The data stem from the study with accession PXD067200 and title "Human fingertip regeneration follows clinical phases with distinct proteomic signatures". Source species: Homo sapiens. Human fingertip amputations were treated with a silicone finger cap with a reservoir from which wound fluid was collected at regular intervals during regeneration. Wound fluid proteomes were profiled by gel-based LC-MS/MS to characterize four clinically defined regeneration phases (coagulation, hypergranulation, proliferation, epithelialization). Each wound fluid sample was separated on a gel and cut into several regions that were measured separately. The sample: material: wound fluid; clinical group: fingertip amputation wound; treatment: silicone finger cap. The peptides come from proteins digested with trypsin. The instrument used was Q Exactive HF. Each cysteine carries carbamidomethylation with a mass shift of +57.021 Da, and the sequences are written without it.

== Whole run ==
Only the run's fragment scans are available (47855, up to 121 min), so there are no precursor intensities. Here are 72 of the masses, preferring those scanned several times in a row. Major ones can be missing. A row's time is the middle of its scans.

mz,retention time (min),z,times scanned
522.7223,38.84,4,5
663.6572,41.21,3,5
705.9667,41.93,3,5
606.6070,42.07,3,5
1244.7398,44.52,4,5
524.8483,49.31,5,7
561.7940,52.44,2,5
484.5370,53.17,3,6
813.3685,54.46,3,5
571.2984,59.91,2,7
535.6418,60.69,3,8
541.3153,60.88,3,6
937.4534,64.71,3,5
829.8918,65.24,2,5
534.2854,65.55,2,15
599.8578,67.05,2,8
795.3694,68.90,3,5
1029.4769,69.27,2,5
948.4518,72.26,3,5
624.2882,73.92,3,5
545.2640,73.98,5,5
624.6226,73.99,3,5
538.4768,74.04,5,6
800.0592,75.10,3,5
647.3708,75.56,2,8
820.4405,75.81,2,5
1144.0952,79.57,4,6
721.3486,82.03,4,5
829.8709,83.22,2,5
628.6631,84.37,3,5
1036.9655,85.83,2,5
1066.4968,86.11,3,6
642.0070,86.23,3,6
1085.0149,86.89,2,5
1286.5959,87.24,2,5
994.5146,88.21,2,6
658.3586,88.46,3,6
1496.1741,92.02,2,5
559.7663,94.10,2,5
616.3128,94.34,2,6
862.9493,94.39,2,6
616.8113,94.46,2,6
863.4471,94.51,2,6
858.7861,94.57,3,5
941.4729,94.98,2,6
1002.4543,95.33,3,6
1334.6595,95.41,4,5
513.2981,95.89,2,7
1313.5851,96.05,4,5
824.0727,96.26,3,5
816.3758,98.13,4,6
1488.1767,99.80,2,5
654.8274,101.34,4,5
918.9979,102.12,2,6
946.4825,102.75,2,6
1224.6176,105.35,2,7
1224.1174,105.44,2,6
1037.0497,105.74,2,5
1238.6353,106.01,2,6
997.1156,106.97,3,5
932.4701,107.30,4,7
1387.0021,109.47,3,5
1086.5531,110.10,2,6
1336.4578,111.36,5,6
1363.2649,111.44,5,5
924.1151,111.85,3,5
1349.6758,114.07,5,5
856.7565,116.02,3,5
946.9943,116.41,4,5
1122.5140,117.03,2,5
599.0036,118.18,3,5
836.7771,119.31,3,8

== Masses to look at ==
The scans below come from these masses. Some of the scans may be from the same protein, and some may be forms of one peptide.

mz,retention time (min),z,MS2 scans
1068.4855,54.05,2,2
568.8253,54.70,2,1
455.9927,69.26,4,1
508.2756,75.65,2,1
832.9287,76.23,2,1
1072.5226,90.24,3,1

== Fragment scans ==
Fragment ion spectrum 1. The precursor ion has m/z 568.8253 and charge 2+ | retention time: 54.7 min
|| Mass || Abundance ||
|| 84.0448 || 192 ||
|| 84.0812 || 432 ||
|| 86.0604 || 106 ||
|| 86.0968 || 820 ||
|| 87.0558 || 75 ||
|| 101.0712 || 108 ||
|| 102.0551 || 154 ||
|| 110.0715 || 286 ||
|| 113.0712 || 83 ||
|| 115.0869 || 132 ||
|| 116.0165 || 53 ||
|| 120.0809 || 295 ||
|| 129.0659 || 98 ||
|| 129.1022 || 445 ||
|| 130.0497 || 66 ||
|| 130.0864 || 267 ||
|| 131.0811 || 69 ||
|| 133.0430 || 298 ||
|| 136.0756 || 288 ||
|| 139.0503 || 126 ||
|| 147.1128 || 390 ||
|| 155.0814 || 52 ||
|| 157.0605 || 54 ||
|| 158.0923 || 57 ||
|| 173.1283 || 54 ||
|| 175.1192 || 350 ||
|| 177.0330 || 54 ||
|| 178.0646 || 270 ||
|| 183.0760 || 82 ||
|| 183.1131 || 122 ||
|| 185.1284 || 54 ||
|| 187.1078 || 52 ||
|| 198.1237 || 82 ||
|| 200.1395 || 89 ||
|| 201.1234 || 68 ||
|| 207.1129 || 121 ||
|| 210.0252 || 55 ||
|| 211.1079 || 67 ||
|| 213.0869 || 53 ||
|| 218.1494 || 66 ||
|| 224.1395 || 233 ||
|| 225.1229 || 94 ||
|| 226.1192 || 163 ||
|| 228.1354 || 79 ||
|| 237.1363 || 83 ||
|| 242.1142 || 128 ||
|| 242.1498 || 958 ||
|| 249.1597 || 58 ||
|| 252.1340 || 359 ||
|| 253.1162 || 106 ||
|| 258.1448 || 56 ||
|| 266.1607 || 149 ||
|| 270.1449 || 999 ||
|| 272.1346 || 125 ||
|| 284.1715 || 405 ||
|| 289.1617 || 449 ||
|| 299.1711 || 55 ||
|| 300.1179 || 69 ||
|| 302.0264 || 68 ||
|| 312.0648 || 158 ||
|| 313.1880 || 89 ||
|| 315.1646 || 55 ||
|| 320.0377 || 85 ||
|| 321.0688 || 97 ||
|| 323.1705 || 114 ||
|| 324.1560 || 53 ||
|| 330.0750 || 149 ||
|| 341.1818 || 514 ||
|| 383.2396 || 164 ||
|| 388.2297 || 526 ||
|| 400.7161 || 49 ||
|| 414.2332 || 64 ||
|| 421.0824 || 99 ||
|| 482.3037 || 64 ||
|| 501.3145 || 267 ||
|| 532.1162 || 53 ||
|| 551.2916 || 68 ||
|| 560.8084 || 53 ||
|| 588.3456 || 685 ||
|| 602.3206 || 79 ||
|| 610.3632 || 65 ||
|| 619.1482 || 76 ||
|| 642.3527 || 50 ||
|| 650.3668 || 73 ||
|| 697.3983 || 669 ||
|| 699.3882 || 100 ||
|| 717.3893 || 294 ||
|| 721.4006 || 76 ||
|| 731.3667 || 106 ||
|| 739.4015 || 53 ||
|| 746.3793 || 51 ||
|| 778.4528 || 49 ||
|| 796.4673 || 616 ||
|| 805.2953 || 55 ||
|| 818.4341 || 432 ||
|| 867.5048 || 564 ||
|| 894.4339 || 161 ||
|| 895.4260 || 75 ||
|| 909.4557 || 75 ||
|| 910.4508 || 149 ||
Labelled peaks:
84.0448 → Q-17 immonium
84.0812 → K-17 immonium
86.0968 → L/I immonium
87.0558 → N immonium
101.0712 → Q immonium
110.0715 → H immonium
129.0659 → a_1
129.1022 → y_1-18
130.0864 → y_1-17
147.1128 → y_1
157.0605 → b_1
185.1284 → LA internal
187.1078 → VS internal
200.1395 → QV-28 internal
228.1354 → QV internal
237.1363 → VH internal
242.1498 → a_2
252.1340 → b_2-18
253.1162 → b_2-17
258.1448 → AVS internal
266.1607 → y_2-18
270.1449 → b_2
284.1715 → y_2
313.1880 → a_3
315.1646 → VSQ internal
323.1705 → b_3-18
324.1560 → b_3-17
341.1818 → b_3
383.2396 → y_3
414.2332 → VSQV internal
482.3037 → y_4
610.3632 → y_5
697.3983 → y_6
778.4528 → y_7-18
796.4673 → y_7
867.5048 → y_8
Best match: [+42.0106]-NLAVSQVVHK (75%)
From: Alpha-1-antichymotrypsin (SERPINA3, P01011), if the peptide is right

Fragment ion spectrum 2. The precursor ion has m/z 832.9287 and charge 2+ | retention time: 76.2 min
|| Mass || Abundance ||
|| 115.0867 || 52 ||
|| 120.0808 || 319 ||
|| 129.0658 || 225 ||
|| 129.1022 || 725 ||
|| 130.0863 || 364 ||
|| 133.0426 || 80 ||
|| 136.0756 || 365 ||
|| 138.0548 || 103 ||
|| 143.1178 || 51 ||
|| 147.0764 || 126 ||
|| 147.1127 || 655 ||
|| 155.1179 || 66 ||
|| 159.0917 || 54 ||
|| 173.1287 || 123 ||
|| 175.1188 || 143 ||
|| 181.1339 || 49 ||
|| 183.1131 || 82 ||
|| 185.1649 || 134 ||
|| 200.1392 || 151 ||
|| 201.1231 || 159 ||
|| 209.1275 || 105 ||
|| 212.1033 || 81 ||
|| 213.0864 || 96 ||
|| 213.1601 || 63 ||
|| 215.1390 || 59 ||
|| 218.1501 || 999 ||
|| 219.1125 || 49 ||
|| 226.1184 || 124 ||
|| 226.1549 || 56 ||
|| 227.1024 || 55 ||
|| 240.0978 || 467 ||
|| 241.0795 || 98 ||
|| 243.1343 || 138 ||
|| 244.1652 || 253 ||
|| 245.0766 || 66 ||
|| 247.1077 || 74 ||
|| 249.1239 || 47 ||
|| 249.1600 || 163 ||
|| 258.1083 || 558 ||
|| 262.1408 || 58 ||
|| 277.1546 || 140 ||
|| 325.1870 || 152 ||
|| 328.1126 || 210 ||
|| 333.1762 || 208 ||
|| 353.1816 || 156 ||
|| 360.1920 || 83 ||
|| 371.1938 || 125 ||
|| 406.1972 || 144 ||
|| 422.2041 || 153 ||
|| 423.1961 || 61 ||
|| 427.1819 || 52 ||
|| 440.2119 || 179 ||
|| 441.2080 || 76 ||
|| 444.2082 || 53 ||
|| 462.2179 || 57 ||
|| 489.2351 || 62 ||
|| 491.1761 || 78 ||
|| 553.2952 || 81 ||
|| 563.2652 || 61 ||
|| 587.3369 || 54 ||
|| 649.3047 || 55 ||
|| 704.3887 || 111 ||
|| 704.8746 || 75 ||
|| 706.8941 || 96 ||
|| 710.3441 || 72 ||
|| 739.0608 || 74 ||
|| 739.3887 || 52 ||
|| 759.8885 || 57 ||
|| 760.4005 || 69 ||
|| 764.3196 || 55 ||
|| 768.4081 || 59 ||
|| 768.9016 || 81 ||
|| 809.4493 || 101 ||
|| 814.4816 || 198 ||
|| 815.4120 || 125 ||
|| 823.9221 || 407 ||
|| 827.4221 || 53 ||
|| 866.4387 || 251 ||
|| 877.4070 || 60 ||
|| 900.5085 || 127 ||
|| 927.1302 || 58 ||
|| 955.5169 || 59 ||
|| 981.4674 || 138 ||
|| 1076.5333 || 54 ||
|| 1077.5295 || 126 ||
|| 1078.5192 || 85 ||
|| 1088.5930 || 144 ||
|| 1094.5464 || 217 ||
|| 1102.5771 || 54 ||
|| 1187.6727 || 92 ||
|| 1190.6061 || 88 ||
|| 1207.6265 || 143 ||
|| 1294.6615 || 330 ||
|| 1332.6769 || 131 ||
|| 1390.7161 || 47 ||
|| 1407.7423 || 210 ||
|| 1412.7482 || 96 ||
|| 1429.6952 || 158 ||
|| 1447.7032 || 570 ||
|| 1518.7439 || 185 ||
Labelled peaks:
120.0808 → F immonium
129.1022 → y_1-18
130.0863 → y_1-17
147.1127 → y_1
200.1392 → y_2-18
201.1231 → y_2-17
218.1501 → y_2
240.0978 → b_2-18
241.0795 → b_2-17
245.0766 → ED internal
249.1239 → FT internal
258.1083 → b_2
333.1762 → y_3
353.1816 → b_3-18
371.1938 → b_3
440.2119 → b_4-18
444.2082 → y_4-18
462.2179 → y_4
553.2952 → b_5-18
563.2652 → y_5
704.3887 → y_12^2
710.3441 → y_6
768.4081 → y_13^2
823.9221 → p-18^2
866.4387 → y_7
955.5169 → b_8
981.4674 → y_8
1076.5333 → y_9-18
1077.5295 → y_9-17
1094.5464 → y_9
1102.5771 → b_9
1190.6061 → y_10-17
1207.6265 → y_10
1294.6615 → y_11
1332.6769 → b_11
1390.7161 → y_12-17
1407.7423 → y_12
1429.6952 → b_12-18
1447.7032 → b_12
1518.7439 → b_13
Best match: EQLSLLDRFTEDAK (99%)
From: Alpha-1-antichymotrypsin (SERPINA3, P01011)

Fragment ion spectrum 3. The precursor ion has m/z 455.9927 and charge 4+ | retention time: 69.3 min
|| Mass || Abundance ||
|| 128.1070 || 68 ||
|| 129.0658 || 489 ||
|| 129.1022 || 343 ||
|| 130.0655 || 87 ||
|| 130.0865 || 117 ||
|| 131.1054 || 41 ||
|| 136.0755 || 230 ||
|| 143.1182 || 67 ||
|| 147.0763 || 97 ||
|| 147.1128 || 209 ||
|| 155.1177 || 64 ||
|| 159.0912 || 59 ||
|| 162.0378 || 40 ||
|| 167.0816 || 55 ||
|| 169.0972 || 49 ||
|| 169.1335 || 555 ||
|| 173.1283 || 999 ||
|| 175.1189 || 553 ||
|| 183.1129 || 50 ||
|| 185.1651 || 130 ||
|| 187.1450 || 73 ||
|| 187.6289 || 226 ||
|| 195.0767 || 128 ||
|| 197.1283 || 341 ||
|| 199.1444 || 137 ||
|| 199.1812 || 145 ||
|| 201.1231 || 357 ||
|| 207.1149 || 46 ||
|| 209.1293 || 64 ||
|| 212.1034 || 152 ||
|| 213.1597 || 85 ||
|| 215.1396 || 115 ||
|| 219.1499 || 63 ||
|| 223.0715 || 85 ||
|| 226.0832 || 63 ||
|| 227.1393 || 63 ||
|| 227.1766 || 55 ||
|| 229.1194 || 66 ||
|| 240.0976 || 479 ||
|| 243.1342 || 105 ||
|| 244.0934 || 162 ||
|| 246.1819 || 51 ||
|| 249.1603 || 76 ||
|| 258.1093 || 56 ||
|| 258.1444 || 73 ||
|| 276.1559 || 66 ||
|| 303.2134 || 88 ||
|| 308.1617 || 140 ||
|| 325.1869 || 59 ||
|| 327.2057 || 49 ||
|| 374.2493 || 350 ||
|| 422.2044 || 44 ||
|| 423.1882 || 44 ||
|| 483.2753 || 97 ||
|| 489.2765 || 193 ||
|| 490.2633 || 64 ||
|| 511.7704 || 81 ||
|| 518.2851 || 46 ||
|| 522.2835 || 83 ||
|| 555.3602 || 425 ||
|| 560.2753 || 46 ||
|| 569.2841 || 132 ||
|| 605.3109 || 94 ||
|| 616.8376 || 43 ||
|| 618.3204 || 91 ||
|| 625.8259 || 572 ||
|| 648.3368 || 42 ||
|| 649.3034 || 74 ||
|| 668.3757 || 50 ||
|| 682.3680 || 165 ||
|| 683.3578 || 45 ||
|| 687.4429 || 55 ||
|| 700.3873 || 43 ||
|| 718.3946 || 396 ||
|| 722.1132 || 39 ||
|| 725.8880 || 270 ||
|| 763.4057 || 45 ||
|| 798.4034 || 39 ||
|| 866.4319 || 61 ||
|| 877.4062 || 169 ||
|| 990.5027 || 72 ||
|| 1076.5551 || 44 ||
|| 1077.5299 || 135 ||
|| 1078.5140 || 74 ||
Against scan 2, the neutral mass is about 156.10 Da heavier. The peaks in common include scan 2's b_2. Shifted by that mass: scan 2's y_1 to 303.2134 (y_2 here), y_2 to 374.2493 (y_3 here), y_3 to 489.2765 (y_4 here), y_4 to 618.3204 (y_5 here), y_6 to 866.4319 (y_7 here).
Labelled peaks:
175.1189 → y_1
187.6289 → y_3^2
240.0976 → b_2-18
258.1093 → b_2
303.2134 → y_2
374.2493 → y_3
489.2765 → y_4
511.7704 → y_8^2
560.2753 → y_9-18^2
569.2841 → y_9^2
618.3204 → y_5
625.8259 → y_10^2
682.3680 → y_11^2
725.8880 → y_12^2
866.4319 → y_7
Best match: EQLSLLDRFTEDAKR (99%)
From: Alpha-1-antichymotrypsin (SERPINA3, P01011)

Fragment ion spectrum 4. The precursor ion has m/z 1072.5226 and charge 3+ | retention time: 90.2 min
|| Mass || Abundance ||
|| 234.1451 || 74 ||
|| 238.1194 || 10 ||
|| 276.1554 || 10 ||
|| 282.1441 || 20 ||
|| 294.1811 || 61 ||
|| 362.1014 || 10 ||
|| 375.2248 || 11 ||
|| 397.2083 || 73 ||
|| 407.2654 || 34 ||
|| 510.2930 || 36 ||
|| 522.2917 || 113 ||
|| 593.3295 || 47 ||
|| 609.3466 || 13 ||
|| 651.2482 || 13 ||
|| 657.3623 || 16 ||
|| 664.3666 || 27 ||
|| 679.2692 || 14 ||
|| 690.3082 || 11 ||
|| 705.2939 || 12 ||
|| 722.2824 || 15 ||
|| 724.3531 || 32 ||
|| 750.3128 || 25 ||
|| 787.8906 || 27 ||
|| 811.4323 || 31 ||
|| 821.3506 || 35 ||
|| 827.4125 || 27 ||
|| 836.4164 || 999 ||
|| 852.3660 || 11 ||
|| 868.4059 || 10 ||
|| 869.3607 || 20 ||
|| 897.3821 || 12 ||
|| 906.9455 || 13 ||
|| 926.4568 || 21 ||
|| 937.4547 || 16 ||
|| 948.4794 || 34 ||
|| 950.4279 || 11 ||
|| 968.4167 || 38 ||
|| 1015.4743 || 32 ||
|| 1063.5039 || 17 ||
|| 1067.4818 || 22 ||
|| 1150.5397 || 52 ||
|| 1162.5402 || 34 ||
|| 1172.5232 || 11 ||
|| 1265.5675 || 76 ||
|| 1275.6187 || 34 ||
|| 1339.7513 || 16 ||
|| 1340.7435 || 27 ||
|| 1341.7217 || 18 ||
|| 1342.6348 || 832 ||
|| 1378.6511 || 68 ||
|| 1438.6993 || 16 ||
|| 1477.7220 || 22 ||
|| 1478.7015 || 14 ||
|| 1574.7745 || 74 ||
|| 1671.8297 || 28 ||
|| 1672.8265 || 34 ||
Labelled peaks:
294.1811 → PPV internal
593.3295 → y_5
787.8906 → y_14^2
827.4125 → b_7-18
836.4164 → y_15^2
1378.6511 → y_12
1477.7220 → y_13
1574.7745 → y_14
1671.8297 → y_15
1672.8265 → y_15+i
Best match: MIELIMNEIM[+15.9949]DHGPPVNWEDIAGVEFAK picked at isotope +1 (25%) / MIELIM[+15.9949]NEIMDHGPPVNWEDIAGVEFAK picked at isotope +1 (20%) / M[+15.9949]IELIMNEIMDHGPPVNWEDIAGVEFAK picked at isotope +1 (15%)
These differ only in where the modification sits.
From: Fidgetin-like protein 1 (FIGNL1, Q6PIW4), if the peptide is right

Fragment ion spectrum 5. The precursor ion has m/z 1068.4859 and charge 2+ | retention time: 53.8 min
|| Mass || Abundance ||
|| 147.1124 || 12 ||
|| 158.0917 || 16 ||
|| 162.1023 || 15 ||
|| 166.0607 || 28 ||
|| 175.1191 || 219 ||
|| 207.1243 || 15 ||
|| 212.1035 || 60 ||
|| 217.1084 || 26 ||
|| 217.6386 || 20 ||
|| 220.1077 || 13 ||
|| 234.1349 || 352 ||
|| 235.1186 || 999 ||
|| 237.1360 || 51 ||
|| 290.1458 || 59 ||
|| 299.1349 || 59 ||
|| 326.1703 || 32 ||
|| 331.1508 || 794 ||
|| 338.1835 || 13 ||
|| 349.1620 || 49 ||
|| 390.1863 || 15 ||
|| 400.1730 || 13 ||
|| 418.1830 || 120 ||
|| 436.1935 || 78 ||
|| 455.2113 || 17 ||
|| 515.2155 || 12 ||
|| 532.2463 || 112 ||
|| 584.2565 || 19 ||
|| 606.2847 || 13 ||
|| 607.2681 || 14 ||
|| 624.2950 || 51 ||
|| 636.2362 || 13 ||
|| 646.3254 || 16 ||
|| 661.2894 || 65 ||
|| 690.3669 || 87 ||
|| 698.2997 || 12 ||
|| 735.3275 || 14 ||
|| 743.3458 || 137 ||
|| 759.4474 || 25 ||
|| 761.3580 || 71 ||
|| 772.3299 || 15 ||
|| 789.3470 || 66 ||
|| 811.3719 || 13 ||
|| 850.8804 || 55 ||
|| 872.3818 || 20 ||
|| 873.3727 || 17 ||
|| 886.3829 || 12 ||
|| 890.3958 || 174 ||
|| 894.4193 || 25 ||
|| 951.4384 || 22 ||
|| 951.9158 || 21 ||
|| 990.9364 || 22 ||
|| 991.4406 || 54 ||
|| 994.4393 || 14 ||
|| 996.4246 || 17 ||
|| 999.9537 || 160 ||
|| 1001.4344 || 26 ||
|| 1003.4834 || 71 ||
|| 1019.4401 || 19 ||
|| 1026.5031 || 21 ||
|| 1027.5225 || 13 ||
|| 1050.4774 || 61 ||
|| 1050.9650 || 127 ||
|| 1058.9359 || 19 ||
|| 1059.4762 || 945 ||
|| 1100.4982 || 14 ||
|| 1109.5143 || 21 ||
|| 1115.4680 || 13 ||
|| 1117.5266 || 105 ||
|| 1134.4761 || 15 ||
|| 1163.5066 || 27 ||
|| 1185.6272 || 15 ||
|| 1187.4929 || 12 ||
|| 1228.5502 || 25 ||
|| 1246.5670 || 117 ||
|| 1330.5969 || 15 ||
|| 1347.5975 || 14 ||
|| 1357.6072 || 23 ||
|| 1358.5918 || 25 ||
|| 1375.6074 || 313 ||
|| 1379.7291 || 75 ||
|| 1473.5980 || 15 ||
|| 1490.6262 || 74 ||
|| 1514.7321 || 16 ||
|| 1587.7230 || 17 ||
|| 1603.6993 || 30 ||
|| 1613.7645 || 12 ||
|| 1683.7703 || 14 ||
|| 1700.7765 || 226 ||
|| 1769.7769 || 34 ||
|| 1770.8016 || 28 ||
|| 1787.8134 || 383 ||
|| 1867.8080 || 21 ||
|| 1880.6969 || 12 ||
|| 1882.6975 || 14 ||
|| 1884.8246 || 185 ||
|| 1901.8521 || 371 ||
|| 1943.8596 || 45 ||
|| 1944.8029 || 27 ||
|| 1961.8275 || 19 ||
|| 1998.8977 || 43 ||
Labelled peaks:
158.0917 → y_1-17
175.1191 → y_1
207.1243 → a_2
212.1035 → PN internal
217.1084 → b_2-18
235.1186 → b_2
290.1458 → y_2
299.1349 → PNS internal
326.1703 → PLD internal
331.1508 → b_3-18
349.1620 → b_3
418.1830 → b_4-18
436.1935 → b_4
455.2113 → PLDE internal
515.2155 → y_4-17
532.2463 → y_4
584.2565 → PLDEE internal
624.2950 → PNSPLD internal
646.3254 → b_6
661.2894 → y_5
698.2997 → PLDEEN internal
743.3458 → b_7-18
761.3580 → b_7
772.3299 → y_6-17
789.3470 → y_6
850.8804 → y_14^2
872.3818 → b_8-18
873.3727 → b_8-17
890.3958 → b_8
894.4193 → y_15^2
951.4384 → y_16^2
990.9364 → y_17-18^2
991.4406 → y_17-17^2
999.9537 → y_17^2
1001.4344 → b_9-18
1003.4834 → y_8
1019.4401 → b_9
1059.4762 → p-18^2
1100.4982 → y_9-17
1115.4680 → b_10-18
1117.5266 → y_9
1228.5502 → b_11-18
1246.5670 → b_11
1330.5969 → b_12-17
1347.5975 → b_12
1357.6072 → y_11-18
1358.5918 → y_11-17
1375.6074 → y_11
1473.5980 → y_12-17
1490.6262 → y_12
1603.6993 → y_13
1683.7703 → y_14-17
1700.7765 → y_14
1769.7769 → y_15-18
1770.8016 → y_15-17
1787.8134 → y_15
1884.8246 → y_16-17
1901.8521 → y_16
1943.8596 → b_17-18
1944.8029 → b_17-17
1961.8275 → b_17
1998.8977 → y_17
Best match: HPNSPLDEENLTQENQDR (99%)
From: Alpha-1-antichymotrypsin (SERPINA3, P01011)

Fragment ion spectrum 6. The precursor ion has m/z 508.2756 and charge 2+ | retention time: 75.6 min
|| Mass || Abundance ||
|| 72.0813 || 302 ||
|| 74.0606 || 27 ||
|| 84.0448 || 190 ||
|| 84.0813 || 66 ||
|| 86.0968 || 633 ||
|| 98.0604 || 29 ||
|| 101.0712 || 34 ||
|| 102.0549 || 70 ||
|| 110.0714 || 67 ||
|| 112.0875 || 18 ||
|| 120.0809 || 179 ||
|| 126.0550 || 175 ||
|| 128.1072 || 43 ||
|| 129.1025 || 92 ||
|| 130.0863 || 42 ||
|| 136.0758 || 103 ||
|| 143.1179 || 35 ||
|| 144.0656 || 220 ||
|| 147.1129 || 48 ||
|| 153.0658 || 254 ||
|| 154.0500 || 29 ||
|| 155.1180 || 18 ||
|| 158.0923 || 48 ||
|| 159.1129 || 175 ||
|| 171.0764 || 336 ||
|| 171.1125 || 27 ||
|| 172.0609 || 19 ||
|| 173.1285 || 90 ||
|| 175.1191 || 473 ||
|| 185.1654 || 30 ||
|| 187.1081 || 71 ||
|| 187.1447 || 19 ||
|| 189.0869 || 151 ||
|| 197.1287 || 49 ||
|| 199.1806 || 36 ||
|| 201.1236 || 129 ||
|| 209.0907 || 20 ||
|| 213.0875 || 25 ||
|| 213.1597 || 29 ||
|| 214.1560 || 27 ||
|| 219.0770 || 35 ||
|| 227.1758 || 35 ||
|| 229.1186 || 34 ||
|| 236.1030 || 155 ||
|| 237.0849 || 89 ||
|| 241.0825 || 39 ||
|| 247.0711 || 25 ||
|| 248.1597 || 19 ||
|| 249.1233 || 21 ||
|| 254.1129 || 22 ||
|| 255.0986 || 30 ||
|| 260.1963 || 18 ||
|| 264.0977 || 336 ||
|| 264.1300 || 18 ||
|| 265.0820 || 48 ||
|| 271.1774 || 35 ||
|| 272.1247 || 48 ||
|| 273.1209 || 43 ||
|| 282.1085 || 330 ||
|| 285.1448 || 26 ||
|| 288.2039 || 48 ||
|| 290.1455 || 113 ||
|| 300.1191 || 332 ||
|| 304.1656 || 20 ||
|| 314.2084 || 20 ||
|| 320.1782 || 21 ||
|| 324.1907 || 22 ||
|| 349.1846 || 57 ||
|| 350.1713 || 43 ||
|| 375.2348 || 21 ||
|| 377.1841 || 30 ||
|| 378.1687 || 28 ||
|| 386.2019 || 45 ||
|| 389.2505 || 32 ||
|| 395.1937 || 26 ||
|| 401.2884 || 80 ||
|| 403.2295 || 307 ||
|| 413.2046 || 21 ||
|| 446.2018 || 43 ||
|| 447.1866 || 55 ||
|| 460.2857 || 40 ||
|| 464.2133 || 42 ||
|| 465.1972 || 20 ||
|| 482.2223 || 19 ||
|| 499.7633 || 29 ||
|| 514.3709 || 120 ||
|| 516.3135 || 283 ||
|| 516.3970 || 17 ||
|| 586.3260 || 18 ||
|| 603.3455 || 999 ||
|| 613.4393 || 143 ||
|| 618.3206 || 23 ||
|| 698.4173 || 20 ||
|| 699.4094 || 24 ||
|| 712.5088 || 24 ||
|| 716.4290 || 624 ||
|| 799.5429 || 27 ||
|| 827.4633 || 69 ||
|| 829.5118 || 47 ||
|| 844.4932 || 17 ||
Labelled peaks:
84.0448 → E-18 immonium
86.0968 → L/I immonium
101.0712 → Q immonium
102.0549 → E immonium
112.0875 → R-17 immonium
144.0656 → a_1
158.0923 → y_1-17
172.0609 → b_1
173.1285 → LS-28 internal
175.1191 → y_1
199.1806 → LL-28 internal
201.1236 → LS internal
227.1758 → LL internal
229.1186 → LD internal
272.1247 → a_2
273.1209 → y_2-17
282.1085 → b_2-18
290.1455 → y_2
300.1191 → b_2
314.2084 → LSL internal
386.2019 → y_3-17
395.1937 → b_3-18
403.2295 → y_3
413.2046 → b_3
482.2223 → b_4-18
499.7633 → p-17^2
516.3135 → y_4
603.3455 → y_5
698.4173 → y_6-18
699.4094 → y_6-17
716.4290 → y_6
827.4633 → y_7-17
844.4932 → y_7
Best match: [+42.0106]-EQLSLLDR (85%)
From: Alpha-1-antichymotrypsin (SERPINA3, P01011)

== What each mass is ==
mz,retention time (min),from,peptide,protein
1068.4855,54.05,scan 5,HPNSPLDEENLTQENQDR,SERPINA3
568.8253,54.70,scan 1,[+42.0106]-NLAVSQVVHK (uncertain),"SERPINA3, if the peptide is right"
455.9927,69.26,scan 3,EQLSLLDRFTEDAKR,SERPINA3
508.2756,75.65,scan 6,[+42.0106]-EQLSLLDR,SERPINA3
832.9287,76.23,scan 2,EQLSLLDRFTEDAK,SERPINA3
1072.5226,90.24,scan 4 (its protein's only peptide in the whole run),MIELIMNEIM[+15.9949]DHGPPVNWEDIAGVEFAK picked at isotope +1 (only a guess),"FIGNL1, if the peptide is right (rests on one peptide)"

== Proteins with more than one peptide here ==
- Scans 2, 3, 5 and 6: 4 peptides of Alpha-1-antichymotrypsin (SERPINA3, P01011). These scans cover residues 24-41 and 145-159 of its 423 residues. Scan 1 may belong here too.